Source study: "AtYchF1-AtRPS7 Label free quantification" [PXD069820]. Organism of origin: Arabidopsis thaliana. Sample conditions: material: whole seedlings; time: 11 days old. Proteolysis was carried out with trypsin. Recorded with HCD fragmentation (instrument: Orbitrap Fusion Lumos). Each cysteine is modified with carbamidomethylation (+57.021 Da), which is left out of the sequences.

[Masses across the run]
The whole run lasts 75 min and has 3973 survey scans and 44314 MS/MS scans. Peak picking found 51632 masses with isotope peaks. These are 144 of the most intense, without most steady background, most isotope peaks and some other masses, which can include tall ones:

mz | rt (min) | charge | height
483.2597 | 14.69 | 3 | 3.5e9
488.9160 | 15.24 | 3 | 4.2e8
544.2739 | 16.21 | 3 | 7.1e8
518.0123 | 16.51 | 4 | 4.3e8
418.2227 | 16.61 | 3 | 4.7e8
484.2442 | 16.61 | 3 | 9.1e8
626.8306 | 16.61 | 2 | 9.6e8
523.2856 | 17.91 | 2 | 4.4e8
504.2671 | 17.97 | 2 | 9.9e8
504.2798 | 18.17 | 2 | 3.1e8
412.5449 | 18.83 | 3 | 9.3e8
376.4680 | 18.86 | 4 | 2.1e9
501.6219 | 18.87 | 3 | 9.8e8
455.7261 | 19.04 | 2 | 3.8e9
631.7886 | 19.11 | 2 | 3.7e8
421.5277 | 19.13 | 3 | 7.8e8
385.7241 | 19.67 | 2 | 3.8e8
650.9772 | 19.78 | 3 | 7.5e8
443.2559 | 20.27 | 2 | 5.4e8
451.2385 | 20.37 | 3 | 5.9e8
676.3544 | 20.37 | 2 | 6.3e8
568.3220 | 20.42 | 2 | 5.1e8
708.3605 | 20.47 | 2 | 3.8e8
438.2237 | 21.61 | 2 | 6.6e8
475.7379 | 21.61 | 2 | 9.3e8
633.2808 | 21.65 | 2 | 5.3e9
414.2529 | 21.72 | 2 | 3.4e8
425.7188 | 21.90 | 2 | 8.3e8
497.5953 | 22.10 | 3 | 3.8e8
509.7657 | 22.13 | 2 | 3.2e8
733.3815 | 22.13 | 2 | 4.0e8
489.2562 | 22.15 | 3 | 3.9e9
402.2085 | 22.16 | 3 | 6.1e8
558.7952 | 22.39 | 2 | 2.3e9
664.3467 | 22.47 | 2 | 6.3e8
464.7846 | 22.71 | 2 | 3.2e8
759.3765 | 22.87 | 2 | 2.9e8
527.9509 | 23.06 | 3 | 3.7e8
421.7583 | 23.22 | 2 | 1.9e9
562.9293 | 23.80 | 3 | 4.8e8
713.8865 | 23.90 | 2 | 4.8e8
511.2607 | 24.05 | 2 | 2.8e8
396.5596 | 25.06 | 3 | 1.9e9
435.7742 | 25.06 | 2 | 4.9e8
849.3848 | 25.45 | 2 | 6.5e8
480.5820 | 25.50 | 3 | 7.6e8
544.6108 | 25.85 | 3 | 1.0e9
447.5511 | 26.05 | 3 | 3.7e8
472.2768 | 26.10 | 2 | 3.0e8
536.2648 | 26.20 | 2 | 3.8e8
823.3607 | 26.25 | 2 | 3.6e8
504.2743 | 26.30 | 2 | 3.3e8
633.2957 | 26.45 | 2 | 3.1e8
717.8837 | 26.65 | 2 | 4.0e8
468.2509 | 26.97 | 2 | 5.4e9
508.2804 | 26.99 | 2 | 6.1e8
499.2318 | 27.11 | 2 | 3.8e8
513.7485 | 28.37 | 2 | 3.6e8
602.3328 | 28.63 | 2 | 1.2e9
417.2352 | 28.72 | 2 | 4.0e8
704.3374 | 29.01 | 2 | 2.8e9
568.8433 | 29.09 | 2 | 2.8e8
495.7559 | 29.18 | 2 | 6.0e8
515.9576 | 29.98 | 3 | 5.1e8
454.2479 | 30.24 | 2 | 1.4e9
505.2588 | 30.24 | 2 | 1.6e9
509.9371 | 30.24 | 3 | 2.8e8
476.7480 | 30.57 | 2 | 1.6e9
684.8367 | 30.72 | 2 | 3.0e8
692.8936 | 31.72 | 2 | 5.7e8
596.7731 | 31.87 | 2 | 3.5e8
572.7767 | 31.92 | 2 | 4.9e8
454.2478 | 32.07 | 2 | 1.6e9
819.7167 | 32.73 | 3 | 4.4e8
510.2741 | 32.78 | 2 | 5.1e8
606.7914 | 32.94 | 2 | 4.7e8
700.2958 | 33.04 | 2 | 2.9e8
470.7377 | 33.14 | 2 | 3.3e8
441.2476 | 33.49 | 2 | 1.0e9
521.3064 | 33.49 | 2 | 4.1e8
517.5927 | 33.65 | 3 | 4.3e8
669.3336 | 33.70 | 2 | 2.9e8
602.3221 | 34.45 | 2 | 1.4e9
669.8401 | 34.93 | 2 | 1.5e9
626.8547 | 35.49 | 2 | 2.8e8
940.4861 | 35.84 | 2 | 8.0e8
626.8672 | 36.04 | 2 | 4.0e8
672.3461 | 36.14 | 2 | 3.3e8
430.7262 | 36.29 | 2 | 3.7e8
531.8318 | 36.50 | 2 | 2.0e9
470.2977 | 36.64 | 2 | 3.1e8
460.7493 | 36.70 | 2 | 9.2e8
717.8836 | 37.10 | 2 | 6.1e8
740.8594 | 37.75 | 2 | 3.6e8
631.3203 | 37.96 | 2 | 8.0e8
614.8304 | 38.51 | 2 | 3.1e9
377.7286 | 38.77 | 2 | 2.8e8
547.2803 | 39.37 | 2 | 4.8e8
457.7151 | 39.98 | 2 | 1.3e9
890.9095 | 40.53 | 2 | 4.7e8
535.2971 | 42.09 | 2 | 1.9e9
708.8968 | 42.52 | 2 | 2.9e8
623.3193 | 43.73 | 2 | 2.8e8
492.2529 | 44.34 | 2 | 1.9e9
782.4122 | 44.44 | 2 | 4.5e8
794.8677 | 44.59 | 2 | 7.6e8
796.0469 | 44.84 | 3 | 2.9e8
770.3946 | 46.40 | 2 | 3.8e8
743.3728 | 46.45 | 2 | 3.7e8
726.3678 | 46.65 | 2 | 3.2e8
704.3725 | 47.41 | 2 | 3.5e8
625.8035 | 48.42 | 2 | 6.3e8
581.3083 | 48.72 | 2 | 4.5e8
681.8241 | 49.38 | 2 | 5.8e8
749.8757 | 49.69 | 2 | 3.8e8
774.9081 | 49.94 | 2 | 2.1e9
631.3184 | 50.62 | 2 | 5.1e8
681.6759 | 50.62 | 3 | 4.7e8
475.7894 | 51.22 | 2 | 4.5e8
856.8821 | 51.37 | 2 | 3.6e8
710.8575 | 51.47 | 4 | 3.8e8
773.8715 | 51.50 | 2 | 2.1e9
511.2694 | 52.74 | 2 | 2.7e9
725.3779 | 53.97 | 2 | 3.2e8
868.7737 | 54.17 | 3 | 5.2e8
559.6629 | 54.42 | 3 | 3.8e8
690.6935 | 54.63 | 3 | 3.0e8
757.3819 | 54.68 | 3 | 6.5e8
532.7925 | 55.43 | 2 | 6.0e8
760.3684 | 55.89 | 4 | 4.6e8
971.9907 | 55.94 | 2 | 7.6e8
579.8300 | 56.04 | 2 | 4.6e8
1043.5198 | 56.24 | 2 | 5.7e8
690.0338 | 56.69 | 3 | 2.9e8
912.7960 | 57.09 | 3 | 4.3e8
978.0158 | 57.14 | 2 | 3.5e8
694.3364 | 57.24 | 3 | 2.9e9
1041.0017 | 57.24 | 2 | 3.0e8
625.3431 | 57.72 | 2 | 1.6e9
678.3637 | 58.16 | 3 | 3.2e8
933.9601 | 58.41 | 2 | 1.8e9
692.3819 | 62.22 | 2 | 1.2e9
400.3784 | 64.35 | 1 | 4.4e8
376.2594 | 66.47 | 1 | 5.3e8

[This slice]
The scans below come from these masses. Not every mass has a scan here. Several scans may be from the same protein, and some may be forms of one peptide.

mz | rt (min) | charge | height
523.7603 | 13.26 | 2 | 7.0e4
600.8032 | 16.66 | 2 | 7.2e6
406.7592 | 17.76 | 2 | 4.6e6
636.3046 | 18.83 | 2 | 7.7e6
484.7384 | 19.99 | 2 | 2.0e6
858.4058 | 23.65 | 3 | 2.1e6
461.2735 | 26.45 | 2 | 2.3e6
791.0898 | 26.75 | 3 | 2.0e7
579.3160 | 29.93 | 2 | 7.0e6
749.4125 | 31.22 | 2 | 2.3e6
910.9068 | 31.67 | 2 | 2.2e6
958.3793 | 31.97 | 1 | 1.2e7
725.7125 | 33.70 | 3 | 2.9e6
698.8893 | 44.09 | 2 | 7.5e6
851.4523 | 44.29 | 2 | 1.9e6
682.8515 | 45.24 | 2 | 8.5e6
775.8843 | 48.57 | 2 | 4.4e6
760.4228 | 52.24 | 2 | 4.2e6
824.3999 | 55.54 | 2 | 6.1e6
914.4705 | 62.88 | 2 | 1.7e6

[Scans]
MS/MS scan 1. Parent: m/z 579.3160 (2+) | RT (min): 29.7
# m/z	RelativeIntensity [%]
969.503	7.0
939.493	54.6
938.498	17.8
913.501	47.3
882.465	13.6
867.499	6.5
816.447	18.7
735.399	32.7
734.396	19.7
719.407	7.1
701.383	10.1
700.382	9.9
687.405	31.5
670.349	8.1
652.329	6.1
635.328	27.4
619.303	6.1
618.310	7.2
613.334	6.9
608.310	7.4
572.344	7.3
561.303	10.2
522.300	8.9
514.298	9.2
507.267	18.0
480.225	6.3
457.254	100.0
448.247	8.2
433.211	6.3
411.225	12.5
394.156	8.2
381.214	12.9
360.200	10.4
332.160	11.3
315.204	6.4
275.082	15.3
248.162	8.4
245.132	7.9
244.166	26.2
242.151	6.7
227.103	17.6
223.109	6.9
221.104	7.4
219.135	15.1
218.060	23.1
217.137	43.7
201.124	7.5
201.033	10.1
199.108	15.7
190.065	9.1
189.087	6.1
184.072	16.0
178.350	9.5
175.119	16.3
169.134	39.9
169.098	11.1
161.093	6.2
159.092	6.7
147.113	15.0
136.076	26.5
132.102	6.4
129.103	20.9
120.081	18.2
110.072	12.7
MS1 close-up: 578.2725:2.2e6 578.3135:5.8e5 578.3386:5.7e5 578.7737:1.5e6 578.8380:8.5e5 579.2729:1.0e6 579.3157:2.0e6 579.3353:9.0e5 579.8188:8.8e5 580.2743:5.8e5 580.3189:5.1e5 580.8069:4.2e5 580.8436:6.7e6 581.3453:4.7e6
What each peak is:
129.103: y1-H2O
147.113: y1
217.137: a2
244.166: y2
245.132: b2
315.204: y3
448.247: y9-H2O 2+
457.254: y9 2+
687.405: y7
816.447: y8
913.501: y9
Peptide call: LMPESALTAPK
Reliability: 99%
Probable co-eluting peptide: GCGFVQFANR (2+, m/z 578.27): y1 175.119, b2 218.060, b3 275.082, y3 360.200, y4 507.267, y5 635.328, y6 734.396

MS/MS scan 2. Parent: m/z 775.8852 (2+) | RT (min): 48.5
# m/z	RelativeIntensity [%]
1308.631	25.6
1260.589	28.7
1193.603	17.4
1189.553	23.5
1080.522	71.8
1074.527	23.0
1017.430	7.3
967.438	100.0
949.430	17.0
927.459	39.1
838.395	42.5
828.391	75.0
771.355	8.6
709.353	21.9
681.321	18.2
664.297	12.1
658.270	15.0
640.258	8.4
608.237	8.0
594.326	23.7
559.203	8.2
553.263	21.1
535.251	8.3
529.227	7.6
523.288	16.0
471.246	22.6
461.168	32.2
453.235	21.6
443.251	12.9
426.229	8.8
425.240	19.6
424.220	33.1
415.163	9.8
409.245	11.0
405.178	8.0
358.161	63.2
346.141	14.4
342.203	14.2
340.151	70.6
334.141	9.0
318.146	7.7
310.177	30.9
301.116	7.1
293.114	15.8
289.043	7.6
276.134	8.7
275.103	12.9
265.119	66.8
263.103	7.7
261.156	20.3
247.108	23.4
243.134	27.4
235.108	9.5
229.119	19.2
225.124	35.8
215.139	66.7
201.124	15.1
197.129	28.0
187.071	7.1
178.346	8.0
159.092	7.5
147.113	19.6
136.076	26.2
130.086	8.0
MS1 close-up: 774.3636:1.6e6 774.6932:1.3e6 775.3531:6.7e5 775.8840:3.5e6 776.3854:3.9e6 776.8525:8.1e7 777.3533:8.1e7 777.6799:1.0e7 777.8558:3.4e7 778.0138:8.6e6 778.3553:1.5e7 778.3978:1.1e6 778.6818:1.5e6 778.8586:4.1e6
What each peak is:
130.086: y1-NH3
136.076: imm(Y)
147.113: y1
187.071: DA internal
201.124: LD-CO internal
215.139: a2
225.124: b2-H2O
229.119: LD internal
243.134: b2
301.116: DAN internal
310.177: y2
340.151: b3-H2O
342.203: LDL internal
358.161: b3
409.245: y3
443.251: a4
453.235: b4-H2O
471.246: b4
523.288: y4
594.326: y5
709.353: y6
838.395: y7
949.430: y8-H2O
967.438: y8
1080.522: y9
1193.603: y10
1308.631: y11
Peptide call: ELDLLEEDANVYK
Reliability: 99%
Probable co-eluting peptide: EYADFVFQEYGGK (2+, m/z 776.85): y3 261.156, b2 293.114, y4 424.220, y5 553.263, y6 681.321, y7 828.391, y8 927.459, y9 1074.527, y10 1189.553, y11 1260.589

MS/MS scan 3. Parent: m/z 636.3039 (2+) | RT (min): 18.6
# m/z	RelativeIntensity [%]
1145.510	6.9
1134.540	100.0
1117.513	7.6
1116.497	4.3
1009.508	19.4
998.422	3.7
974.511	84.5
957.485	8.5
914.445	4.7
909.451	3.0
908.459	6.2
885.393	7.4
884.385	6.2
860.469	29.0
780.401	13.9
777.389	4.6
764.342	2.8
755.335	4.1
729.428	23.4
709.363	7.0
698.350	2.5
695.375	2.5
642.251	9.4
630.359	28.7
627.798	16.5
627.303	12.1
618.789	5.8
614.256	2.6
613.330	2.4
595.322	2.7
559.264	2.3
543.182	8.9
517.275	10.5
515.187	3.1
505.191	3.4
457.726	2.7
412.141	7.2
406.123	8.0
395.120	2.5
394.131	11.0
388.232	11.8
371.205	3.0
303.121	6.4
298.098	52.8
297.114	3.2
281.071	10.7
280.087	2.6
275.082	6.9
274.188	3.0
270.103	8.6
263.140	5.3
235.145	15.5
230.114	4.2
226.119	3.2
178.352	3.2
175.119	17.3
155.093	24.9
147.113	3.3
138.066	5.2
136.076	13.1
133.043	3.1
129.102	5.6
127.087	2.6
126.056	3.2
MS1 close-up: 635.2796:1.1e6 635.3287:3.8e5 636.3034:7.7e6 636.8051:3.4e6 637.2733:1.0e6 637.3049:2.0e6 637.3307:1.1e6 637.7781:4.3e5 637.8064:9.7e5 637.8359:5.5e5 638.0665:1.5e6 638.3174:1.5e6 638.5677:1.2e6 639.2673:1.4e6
What each peak is:
133.043: imm(C(cam))
175.119: y1
270.103: a2
274.188: y2
275.082: CN internal
280.087: b2-H2O
298.098: b2
371.205: y3-NH3
388.232: y3
394.131: b3-H2O
406.123: CNM internal
412.141: b3
505.191: CNMV internal
515.187: a4
517.275: y4
543.182: b4
559.264: y9-NH3 2+
613.330: y5-NH3
614.256: a5
627.303: p-H2O 2+
627.798: p-NH3 2+
630.359: y5
642.251: b5
729.428: y6
755.335: b6
860.469: y7
884.385: b7
957.485: y8-NH3
974.511: y8
998.422: b8
1117.513: y9-NH3
1134.540: y9
Peptide call: HCNMVLENVR
Reliability: 99%

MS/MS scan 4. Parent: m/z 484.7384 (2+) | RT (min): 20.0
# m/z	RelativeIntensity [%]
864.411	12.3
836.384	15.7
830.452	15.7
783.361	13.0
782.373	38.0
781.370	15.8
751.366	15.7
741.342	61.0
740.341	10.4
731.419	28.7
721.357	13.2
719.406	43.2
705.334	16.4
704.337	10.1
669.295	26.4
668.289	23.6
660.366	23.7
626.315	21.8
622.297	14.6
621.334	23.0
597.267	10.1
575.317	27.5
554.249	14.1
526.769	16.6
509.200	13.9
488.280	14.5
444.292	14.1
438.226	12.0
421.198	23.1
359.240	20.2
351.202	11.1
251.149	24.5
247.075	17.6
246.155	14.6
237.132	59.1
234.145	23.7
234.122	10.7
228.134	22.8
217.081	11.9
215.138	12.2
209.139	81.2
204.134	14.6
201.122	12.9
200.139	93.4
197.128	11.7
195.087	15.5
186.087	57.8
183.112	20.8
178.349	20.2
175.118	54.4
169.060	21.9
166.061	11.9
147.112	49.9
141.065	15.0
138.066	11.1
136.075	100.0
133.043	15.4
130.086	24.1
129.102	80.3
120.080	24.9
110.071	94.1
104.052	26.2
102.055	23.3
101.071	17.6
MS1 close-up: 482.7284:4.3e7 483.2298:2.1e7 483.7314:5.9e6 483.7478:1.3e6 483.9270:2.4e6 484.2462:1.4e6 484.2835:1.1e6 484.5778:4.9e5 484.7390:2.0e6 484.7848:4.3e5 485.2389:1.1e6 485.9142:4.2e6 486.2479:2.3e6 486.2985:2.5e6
What each peak is:
120.080: imm(F)
129.102: y1-H2O
130.086: y1-NH3
147.112: y1
200.139: a2
204.134: y2
228.134: b2
351.202: y3
626.315: y6
741.342: y7
Peptide call: NLDTSSFGK
Reliability: 99%

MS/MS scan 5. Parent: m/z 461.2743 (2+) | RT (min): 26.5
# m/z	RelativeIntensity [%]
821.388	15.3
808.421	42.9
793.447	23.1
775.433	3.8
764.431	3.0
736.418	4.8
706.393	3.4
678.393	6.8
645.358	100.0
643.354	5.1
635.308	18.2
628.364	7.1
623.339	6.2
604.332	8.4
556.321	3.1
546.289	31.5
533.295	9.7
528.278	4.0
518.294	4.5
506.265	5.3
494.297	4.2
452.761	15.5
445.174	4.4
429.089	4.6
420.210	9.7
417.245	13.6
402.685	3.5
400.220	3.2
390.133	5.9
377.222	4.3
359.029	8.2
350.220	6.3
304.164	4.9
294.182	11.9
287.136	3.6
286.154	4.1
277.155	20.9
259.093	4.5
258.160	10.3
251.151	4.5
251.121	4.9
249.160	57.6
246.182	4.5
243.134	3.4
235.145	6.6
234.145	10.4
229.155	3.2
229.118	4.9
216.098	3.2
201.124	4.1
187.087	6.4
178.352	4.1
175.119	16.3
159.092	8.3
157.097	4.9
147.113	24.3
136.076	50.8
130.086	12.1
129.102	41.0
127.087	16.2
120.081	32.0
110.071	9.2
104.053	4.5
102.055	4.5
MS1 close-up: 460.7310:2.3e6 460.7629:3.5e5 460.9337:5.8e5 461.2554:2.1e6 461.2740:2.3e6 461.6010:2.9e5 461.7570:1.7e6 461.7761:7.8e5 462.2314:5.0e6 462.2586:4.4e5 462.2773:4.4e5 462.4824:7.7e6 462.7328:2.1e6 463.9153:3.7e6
What each peak is:
102.055: imm(E)
120.081: imm(F)
129.102: y1-H2O
130.086: y1-NH3
147.113: y1
277.155: y2-NH3
294.182: y2
452.761: p-NH3 2+
494.297: y4
623.339: y5
628.364: b6
736.418: y6
775.433: b7
793.447: y7
Peptide call: KGIESLFK
Reliability: 99%
Probable co-eluting peptide: VWEEMVK (2+, m/z 460.73): y2 246.182, b2 286.154, y3 377.222, y4 506.265, y5 635.308, y6 821.388

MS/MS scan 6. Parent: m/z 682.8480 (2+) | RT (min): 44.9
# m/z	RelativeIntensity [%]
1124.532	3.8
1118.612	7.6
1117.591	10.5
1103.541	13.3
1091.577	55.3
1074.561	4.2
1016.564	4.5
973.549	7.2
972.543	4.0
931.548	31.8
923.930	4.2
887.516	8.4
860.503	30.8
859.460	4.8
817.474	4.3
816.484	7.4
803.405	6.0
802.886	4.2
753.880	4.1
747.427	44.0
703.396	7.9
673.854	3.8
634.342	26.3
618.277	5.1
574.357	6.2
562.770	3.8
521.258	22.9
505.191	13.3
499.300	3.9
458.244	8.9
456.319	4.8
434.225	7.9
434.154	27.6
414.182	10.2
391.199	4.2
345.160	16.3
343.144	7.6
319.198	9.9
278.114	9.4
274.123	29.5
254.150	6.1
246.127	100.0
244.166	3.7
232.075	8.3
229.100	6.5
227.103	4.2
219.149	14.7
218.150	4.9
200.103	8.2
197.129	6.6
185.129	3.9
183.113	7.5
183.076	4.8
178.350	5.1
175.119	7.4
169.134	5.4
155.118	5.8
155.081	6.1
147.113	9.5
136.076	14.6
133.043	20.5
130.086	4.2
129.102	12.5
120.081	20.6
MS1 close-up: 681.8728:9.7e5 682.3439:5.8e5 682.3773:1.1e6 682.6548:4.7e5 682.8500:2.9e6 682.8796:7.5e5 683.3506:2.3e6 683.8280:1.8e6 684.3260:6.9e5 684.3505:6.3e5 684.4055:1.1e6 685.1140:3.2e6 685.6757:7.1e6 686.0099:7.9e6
What each peak is:
129.102: y1-H2O
130.086: y1-NH3
133.043: a1
147.113: y1
185.129: AI internal
218.150: y2
232.075: CA internal
246.127: a2
274.123: b2
319.198: y3
345.160: LCA internal
434.154: b3
434.225: y4
458.244: LCAI internal
505.191: b4
521.258: y5
618.277: b5
634.342: y6
747.427: y7
860.503: y8
931.548: y9
1074.561: y10-NH3
1091.577: y10
Peptide call: CLCAILLSDTAK
Reliability: 99%

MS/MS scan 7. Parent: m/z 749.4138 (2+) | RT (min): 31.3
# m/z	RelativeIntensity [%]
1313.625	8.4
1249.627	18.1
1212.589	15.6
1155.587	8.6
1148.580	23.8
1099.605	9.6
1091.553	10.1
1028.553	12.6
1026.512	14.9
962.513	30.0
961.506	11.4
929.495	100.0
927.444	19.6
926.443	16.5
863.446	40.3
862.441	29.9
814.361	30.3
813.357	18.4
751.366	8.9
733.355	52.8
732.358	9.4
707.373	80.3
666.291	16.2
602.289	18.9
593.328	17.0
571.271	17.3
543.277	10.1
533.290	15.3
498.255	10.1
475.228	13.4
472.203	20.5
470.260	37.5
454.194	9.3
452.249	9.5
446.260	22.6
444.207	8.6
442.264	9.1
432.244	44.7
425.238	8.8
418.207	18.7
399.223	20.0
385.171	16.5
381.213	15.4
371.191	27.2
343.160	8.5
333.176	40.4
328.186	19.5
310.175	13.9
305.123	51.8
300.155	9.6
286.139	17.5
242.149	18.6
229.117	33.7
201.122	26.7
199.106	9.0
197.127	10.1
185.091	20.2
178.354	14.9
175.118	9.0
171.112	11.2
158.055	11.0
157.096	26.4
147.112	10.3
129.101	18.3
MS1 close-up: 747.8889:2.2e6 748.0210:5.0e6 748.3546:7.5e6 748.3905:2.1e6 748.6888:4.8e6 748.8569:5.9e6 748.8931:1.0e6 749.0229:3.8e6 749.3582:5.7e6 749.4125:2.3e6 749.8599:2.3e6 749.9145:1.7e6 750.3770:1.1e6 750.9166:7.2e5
What each peak is:
129.101: y1-H2O
147.112: y1
201.122: a2
229.117: b2
242.149: VAA internal
300.155: VAE internal
310.175: b3-H2O
328.186: b3
381.213: b4-H2O
399.223: b4
432.244: y4
442.264: a5
452.249: b5-H2O
470.260: b5
498.255: PVAET internal
533.290: y5
929.495: y9
1028.553: y10
1099.605: y11
Peptide call: EVVAAVPVAETPSTK
Reliability: 99%
Probable co-eluting peptide: SPTGEVIFGGETM[+15.9949]R (2+, m/z 748.86): y1 175.118, b2 185.091, b3 286.139, b4 343.160, b5 472.203, b6 571.271, y6 666.291, y7 813.357, y8 926.443

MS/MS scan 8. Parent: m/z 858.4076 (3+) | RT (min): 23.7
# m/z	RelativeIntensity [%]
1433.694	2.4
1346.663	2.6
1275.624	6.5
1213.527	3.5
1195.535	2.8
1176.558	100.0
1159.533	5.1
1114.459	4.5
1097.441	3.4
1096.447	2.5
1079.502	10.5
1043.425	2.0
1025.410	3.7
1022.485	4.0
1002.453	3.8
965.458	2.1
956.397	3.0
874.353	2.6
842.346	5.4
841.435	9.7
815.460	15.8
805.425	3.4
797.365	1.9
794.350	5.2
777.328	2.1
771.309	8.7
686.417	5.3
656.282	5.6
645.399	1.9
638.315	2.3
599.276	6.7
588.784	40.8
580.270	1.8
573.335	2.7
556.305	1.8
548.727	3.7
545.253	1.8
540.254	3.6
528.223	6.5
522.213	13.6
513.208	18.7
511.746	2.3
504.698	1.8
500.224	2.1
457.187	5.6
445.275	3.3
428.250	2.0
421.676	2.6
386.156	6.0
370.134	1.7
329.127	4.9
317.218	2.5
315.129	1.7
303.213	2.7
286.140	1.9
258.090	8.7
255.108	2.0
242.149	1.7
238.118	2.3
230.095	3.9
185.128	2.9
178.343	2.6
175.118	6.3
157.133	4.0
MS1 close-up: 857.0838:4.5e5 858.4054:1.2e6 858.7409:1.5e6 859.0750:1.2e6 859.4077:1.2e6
What each peak is:
157.133: a2
175.118: y1
185.128: b2
230.095: PC-CO internal
242.149: QI internal
258.090: PC internal
303.213: y2
315.129: AQD internal
329.127: APC internal
457.187: PCAGA internal
511.746: y8 2+
528.223: PCAGAA internal
540.254: y9 2+
580.270: y10-NH3 2+
588.784: y10 2+
638.315: y11 2+
645.399: y5
805.425: y6
965.458: y7
1022.485: y8
1079.502: y9
1159.533: y10-NH3
1176.558: y10
1275.624: y11
1346.663: y12
1433.694: y13
Peptide call: LAPCAGAAQDANSAVPGGCCTQIKR
Reliability: 99%

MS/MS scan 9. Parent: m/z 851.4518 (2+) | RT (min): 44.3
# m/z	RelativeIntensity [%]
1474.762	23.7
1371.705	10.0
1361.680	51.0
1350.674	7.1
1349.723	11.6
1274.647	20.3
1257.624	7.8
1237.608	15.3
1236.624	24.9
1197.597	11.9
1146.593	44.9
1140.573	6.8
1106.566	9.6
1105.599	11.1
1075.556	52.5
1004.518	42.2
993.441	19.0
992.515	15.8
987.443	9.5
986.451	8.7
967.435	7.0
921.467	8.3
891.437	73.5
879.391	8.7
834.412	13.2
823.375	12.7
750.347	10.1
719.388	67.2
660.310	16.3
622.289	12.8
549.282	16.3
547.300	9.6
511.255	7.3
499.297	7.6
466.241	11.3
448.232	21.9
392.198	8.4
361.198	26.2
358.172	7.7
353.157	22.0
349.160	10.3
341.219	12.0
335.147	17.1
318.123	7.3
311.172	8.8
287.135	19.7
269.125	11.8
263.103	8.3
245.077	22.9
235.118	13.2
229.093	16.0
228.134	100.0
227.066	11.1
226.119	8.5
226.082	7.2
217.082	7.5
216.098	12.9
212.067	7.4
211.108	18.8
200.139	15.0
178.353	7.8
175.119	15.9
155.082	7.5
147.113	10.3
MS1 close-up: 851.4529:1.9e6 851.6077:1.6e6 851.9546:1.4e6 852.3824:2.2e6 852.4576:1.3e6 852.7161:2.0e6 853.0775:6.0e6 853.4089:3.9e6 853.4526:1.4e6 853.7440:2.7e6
What each peak is:
175.119: y1
200.139: a2
211.108: b2-NH3
216.098: SQ internal
228.134: b2
318.123: y2-NH3
335.147: y2
341.219: b3
358.172: SQAA internal
448.232: y3
549.282: y4
719.388: y6
834.412: y7
891.437: y8
1004.518: y9
1075.556: y10
1146.593: y11
1257.624: y12-NH3
1274.647: y12
1361.680: y13
1474.762: y14
Peptide call: VQISQAALGDGITICR
Reliability: 99%
Probable co-eluting peptide: ATNIDDVDKTMDEINEQTENMK (3+, m/z 852.05): y1 147.113, b3 287.135, y3 392.198, y5 622.289, y6 750.347, y7 879.391

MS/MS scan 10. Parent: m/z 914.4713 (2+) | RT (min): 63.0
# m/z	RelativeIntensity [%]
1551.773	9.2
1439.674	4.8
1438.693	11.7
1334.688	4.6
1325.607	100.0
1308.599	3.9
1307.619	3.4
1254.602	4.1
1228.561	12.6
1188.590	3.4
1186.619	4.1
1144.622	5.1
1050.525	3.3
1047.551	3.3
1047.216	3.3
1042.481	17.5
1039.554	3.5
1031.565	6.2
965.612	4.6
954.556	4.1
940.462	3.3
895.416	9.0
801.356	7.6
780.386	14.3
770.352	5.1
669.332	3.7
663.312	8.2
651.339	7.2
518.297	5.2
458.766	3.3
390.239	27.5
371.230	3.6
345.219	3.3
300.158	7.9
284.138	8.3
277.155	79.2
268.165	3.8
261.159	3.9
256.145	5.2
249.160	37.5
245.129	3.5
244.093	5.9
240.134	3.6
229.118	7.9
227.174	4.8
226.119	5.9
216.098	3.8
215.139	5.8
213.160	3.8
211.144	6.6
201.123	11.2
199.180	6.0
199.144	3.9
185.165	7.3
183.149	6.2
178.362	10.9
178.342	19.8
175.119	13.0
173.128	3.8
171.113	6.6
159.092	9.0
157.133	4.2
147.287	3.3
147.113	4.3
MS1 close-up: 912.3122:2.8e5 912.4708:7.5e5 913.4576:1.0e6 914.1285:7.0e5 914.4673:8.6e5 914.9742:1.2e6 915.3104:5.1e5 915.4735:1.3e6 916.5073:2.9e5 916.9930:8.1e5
What each peak is:
159.092: imm(W)
173.128: TV-CO internal
175.119: y1
183.149: LP-CO internal
199.180: II-CO internal
201.123: TV internal
211.144: LP internal
227.174: II internal
229.118: VE internal
249.160: a2
256.145: PW-CO internal
277.155: b2
284.138: PW internal
390.239: b3
651.339: y5
663.312: y10 2+
780.386: y6
895.416: y7
1042.481: y8
1228.561: y9
1307.619: y10-H2O
1308.599: y10-NH3
1325.607: y10
1438.693: y11
1551.773: y12
Peptide call: YIILPWFDEFTVER
Reliability: 99%

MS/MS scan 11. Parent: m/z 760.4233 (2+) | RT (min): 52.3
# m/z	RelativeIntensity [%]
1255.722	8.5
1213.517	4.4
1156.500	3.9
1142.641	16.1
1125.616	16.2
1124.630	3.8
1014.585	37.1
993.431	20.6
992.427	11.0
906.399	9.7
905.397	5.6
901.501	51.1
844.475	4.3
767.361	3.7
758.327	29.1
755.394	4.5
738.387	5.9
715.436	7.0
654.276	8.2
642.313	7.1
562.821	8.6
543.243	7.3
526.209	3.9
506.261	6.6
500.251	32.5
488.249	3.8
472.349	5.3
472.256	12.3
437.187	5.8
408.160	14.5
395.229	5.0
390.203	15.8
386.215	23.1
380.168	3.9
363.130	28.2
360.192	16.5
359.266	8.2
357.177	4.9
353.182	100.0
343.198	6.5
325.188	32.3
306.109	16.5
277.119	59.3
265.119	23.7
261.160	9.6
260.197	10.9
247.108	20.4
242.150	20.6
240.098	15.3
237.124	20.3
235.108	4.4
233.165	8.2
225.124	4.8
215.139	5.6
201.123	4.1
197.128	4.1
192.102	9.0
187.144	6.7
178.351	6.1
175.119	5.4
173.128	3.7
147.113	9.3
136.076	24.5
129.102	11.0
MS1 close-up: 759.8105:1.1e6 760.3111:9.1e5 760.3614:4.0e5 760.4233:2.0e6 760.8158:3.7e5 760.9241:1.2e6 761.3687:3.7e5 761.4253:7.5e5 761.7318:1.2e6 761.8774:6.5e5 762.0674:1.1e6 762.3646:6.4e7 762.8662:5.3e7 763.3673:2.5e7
What each peak is:
129.102: y1-H2O
136.076: imm(Y)
147.113: y1
237.124: a2
247.108: b2-H2O
260.197: y2
265.119: b2
325.188: TIQ-H2O internal
343.198: TIQ internal
357.177: NEL internal
359.266: y3
360.192: b3-H2O
472.349: y4
488.249: b4-H2O
506.261: b4
562.821: y10-H2O 2+
715.436: y6
844.475: y7
901.501: y8
1014.585: y9
1124.630: y10-H2O
1125.616: y10-NH3
1142.641: y10
1255.722: y11
Peptide call: YTIQLGENELVLK
Reliability: 99%

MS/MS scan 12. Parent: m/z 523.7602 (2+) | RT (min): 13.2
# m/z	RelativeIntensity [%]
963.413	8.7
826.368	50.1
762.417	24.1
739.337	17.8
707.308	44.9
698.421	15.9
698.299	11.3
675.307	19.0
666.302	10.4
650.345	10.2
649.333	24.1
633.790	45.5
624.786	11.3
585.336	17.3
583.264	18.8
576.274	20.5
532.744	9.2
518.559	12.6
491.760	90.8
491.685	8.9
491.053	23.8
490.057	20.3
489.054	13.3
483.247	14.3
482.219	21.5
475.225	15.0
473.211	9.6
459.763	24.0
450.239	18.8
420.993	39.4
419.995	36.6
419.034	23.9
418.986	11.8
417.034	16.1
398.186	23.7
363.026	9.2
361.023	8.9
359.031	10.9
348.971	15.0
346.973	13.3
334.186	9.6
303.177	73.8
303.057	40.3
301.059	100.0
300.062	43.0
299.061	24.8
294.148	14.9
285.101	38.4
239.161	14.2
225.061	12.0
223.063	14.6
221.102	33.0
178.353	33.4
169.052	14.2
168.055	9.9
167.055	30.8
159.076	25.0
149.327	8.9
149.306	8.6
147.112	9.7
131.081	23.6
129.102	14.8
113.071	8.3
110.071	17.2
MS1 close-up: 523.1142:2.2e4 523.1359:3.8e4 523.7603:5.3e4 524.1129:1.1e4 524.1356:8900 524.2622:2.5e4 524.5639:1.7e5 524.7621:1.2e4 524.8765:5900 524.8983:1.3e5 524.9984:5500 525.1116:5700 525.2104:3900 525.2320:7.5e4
What each peak is:
110.071: imm(H)
129.102: y1-H2O
147.112: y1
221.102: b2-CH4SO
285.101: b2
294.148: y2
334.186: b3-CH4SO
398.186: b3
450.239: y4
491.760: p-CH4SO 2+
585.336: y6-CH4SO
649.333: y6
698.421: y7-CH4SO
762.417: y7
Peptide call: M[+15.9949]HIAQGVM[+15.9949]K
Reliability: 90%
Probable co-eluting peptide: GTM[+15.9949]TTTHSYTGDQR (3+, m/z 524.56): b2 159.076, y2 303.177, y4 475.225, y5 576.274, y6 739.337, y7 826.368

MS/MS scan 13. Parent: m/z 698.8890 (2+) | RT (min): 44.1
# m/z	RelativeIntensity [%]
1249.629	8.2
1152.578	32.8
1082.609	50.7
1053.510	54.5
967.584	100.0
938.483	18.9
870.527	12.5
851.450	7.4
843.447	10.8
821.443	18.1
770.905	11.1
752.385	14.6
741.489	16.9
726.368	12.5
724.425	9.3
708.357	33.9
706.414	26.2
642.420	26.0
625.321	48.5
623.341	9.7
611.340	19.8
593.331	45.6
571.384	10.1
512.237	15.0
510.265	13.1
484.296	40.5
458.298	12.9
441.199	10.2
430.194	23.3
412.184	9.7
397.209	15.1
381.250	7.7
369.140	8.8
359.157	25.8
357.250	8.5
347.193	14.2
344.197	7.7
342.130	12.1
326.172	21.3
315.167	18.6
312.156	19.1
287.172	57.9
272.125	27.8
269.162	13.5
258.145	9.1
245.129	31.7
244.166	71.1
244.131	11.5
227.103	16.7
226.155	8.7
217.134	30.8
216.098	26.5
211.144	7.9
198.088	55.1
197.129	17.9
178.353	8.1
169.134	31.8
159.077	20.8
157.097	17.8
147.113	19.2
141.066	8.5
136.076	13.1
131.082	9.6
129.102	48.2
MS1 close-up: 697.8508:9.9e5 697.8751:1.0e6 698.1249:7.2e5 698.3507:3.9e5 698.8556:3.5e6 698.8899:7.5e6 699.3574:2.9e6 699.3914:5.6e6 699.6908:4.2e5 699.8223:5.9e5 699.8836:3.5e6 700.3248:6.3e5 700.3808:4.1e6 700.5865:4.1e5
What each peak is:
129.102: y1-H2O
131.082: a2
141.066: b2-H2O
147.113: y1
159.077: b2
198.088: b3-H2O
216.098: b3
226.155: y2-H2O
244.131: SGV internal
244.166: y2
272.125: GVD internal
287.172: a4
312.156: VDP internal
315.167: b4
326.172: PEV internal
342.130: DPE internal
357.250: y3
359.157: SGVD internal
397.209: PEVA internal
412.184: b5-H2O
430.194: b5
441.199: VDPE internal
458.298: y4
484.296: y9 2+
571.384: y5
611.340: y12-NH3 2+
642.420: y6
741.489: y7
870.527: y8
967.584: y9
1082.609: y10
Peptide call: ASGVDPEVALTIPK
Reliability: 99%
Probable co-eluting peptide: FPVDSVELYAEK (2+, m/z 698.86): b2 245.129, b3 344.197, y3 347.193, y5 623.341, y6 752.385, y7 851.450, y8 938.483, y9 1053.510, y10 1152.578, y11 1249.629

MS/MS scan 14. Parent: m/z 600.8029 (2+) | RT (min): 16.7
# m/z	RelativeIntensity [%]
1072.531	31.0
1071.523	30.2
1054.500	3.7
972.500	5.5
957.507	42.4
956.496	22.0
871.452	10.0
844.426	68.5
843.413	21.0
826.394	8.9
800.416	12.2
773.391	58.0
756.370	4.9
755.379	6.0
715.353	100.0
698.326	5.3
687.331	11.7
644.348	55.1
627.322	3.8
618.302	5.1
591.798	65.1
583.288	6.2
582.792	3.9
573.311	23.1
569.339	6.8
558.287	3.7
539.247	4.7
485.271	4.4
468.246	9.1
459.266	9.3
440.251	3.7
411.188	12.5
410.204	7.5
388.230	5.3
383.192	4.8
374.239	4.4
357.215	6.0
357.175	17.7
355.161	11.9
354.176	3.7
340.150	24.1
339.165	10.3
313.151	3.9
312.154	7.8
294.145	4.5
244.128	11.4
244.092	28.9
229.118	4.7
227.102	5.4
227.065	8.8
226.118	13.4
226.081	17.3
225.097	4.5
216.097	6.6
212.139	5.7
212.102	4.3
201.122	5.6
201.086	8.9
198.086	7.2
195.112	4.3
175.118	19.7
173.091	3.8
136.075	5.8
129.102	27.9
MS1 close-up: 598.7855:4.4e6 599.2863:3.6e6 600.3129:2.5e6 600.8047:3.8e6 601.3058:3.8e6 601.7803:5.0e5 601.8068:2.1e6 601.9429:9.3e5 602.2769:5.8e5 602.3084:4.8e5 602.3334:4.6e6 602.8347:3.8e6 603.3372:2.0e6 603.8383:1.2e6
What each peak is:
173.091: AE-CO internal
175.118: y1
201.086: AE internal
201.122: DL-CO internal
216.097: a2
226.081: b2-H2O
227.065: b2-NH3
229.118: DL internal
244.092: b2
339.165: b3-H2O
340.150: b3-NH3
357.175: b3
388.230: y3
410.204: b4-H2O
411.188: b4-NH3
459.266: y4
539.247: b5-H2O
573.311: y5
591.798: p-H2O 2+
627.322: y6-NH3
644.348: y6
755.379: y7-H2O
756.370: y7-NH3
773.391: y7
844.426: y8
957.507: y9
1072.531: y10
Peptide call: QDLAEANANVR
Reliability: 99%
Probable co-eluting peptide: KDIQPWQER (2+, m/z 600.31): b2 244.128, b3 357.215, b4 485.271, y4 618.302, y5 715.353, y6 843.413, y7 956.496, y8 1071.523

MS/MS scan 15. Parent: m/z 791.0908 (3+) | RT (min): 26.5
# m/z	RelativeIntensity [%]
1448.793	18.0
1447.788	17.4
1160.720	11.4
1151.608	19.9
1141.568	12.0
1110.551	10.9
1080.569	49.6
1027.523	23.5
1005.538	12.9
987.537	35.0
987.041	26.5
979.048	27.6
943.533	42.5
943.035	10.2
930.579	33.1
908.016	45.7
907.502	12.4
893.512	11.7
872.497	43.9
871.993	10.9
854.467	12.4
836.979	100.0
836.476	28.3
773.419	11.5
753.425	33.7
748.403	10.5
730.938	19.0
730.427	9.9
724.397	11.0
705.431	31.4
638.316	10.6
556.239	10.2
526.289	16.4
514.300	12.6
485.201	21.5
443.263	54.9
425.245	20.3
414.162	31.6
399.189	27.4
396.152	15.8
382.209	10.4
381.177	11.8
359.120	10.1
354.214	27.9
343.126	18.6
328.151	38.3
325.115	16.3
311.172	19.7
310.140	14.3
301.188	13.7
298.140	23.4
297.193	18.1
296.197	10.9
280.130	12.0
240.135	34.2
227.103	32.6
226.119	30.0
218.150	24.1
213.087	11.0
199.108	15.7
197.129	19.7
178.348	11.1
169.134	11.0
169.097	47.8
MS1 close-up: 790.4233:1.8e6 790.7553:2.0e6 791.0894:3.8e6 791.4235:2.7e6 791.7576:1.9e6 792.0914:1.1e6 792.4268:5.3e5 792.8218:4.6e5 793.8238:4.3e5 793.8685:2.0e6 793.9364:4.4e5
What each peak is:
169.097: b2
218.150: y2
240.135: PAA internal
280.130: b3-H2O
296.197: PVV internal
297.193: PAK internal
298.140: b3
310.140: PET-H2O internal
311.172: PAAA internal
328.151: PET internal
354.214: PQK internal
381.177: b4-H2O
399.189: b4
443.263: y4
514.300: y5
526.289: PVVET internal
724.397: y15 2+
753.425: y8
854.467: y9
987.041: y20 2+
987.537: y20 2+ 13C
1080.569: y11
1151.608: y12
1447.788: y15
1448.793: y15 13C
Peptide call: APETPVVETPAKAPETPAAAPQKA
Reliability: 90%

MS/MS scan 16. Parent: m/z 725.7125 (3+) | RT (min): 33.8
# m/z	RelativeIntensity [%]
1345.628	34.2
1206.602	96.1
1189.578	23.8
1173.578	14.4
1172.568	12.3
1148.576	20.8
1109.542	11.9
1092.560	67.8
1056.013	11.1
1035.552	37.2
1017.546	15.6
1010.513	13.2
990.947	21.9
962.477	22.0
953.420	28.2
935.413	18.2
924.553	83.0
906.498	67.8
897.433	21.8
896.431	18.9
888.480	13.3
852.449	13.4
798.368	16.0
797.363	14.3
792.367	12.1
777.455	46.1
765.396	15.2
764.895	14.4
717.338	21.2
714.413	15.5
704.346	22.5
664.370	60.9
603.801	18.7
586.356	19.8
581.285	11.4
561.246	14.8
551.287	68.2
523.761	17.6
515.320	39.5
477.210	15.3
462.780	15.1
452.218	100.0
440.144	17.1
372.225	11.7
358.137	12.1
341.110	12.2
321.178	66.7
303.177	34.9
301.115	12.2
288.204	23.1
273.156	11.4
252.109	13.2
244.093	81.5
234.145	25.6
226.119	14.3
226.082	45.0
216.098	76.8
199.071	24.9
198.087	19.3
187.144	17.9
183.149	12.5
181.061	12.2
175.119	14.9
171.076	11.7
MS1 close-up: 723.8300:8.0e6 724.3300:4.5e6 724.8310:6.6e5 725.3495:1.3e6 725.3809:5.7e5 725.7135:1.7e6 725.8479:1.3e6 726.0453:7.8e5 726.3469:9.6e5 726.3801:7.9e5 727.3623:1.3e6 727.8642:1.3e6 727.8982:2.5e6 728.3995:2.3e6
What each peak is:
462.780: y9 2+
477.210: b8 2+
515.320: y5
561.246: b5-H2O
586.356: y6
714.413: y7
924.553: y9
953.420: b8
Peptide call: EPHQSPYNVAQPLQAPIGTK
Reliability: 90%
Probable co-eluting peptide: NENGEELLVMSSK (2+, m/z 725.35): y2 234.145, b2 244.093, y3 321.178, b3 358.137, y4 452.218, y5 551.287, y6 664.370, y7 777.455, y8 906.498, y10 1092.560, y11 1206.602

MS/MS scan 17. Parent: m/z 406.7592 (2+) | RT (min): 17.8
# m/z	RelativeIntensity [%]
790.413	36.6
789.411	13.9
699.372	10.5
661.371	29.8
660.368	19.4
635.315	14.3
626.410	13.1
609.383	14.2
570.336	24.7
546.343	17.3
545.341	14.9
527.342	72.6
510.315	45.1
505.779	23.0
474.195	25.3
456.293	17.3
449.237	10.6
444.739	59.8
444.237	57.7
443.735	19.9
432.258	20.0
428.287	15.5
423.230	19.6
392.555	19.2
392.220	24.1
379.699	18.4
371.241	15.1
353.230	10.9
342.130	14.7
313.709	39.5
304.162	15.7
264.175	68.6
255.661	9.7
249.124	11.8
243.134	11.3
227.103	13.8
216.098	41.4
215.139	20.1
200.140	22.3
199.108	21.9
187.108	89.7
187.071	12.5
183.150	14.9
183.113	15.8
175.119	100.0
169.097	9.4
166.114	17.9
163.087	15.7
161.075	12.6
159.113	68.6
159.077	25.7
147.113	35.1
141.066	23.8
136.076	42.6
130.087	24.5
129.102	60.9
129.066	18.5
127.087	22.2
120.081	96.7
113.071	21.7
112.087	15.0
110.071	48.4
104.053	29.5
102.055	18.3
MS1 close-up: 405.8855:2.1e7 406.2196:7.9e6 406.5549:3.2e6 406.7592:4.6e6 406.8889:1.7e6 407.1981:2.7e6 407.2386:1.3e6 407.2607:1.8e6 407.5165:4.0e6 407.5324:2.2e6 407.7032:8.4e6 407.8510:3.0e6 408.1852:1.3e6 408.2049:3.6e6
What each peak is: no ion series assigned
Peptide call: unknown

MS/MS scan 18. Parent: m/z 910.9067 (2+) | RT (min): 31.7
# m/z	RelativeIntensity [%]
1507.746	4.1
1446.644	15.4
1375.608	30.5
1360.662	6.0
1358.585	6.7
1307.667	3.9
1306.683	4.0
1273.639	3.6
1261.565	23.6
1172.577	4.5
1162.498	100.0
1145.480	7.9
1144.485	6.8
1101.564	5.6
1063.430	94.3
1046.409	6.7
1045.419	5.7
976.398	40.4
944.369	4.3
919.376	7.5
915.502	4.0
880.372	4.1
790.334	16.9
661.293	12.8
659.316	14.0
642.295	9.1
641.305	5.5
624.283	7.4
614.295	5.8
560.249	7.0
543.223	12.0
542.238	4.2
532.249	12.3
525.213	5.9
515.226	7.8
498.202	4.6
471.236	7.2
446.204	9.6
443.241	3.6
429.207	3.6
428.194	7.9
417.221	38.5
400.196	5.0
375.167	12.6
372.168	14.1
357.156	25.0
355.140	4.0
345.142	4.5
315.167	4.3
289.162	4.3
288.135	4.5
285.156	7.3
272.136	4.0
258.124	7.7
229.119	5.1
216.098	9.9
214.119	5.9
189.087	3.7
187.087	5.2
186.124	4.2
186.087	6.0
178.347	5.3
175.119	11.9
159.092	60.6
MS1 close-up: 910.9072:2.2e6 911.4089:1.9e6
What each peak is:
159.092: imm(W)
175.119: y1
186.087: AN internal
186.124: NV-CO internal
189.087: b2
214.119: NV internal
258.124: WA internal
272.136: y2-NH3
285.156: ANV internal
288.135: TW internal
289.162: y2
357.156: b3-H2O
372.168: WAN internal
375.167: b3
400.196: y3-NH3
417.221: y3
428.194: b4-H2O
446.204: b4
471.236: WANV internal
515.226: y4-NH3
532.249: y4
542.238: b5-H2O
543.223: b5-NH3
560.249: b5
641.305: b6-H2O
642.295: b6-NH3
659.316: b6
661.293: y5
790.334: y6
919.376: y7
976.398: y8
1045.419: y9-H2O
1046.409: y9-NH3
1063.430: y9
1144.485: y10-H2O
1145.480: y10-NH3
1162.498: y10
1261.565: y11
1358.585: y12-NH3
1375.608: y12
1446.644: y13
Peptide call: STWANVVSGEEEDQNR
Reliability: 99%

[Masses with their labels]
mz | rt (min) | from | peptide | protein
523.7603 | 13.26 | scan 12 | M[+15.9949]HIAQGVM[+15.9949]K | At2g33840 (or a close relative)
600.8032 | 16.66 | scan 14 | QDLAEANANVR | PFD6
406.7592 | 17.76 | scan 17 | no label | -
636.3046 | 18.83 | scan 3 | HCNMVLENVR | snRNP core protein D2 (A0A5S9XN75)
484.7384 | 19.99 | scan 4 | NLDTSSFGK | At4g20830
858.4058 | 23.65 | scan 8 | LAPCAGAAQDANSAVPGGCCTQIKR | At3g53980 (Q9M329)
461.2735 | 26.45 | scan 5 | KGIESLFK | At4g20830
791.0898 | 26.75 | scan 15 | APETPVVETPAKAPETPAAAPQKA | PCAP2
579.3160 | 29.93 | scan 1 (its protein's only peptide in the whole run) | LMPESALTAPK | Ubiquitin-conjugating enzyme family protein (Q9C8I1) (rests on one peptide)
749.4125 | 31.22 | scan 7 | EVVAAVPVAETPSTK | PCAP2
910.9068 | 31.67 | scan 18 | STWANVVSGEEEDQNR | Putative serine protease-like protein (Q8RWB6)
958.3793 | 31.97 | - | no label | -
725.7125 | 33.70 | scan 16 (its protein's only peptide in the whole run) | EPHQSPYNVAQPLQAPIGTK | hypothetical protein (A0A7G2FJQ5) (rests on one peptide)
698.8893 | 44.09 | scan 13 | ASGVDPEVALTIPK | At3g53980 (Q9M329)
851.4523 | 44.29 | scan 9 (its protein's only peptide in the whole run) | VQISQAALGDGITICR | At4g26220 (rests on one peptide)
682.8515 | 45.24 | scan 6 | CLCAILLSDTAK | At3g53980 (Q9M329)
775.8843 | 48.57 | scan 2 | ELDLLEEDANVYK | PFD6
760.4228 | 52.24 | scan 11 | YTIQLGENELVLK | PFD6
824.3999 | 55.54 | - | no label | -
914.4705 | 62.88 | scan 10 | YIILPWFDEFTVER | At2g33840

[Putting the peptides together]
- Scans 2, 11 and 14: 3 peptides of Prefoldin subunit 6 (PFD6, Q2HIK4). These scans cover residues 37-62 and 71-81 of its 129 residues.
- Scans 4 and 5: 2 peptides of Berberine bridge enzyme-like 19 (At4g20830, Q9SVG4). These scans cover residues 372-380 and 393-400 of its 570 residues.
- Scans 6, 8 and 13: 3 peptides of At3g53980 (F5K20_280, Q9M329). These scans cover residues 39-63 and 70-95 of its 114 residues.
- Scans 7 and 15: 2 peptides of Plasma membrane-associated cation-binding protein 2 (PCAP2, Q9LU05). These scans cover residues 130-168 of its 168 residues.
- Scans 10 and 12: 2 peptides of Tyrosine--tRNA ligase 1, cytoplasmic (At2g33840, Q8S9J2). These scans cover residues 81-89 and 303-316 of its 385 residues. 1 of the peptides could also come from a close relative.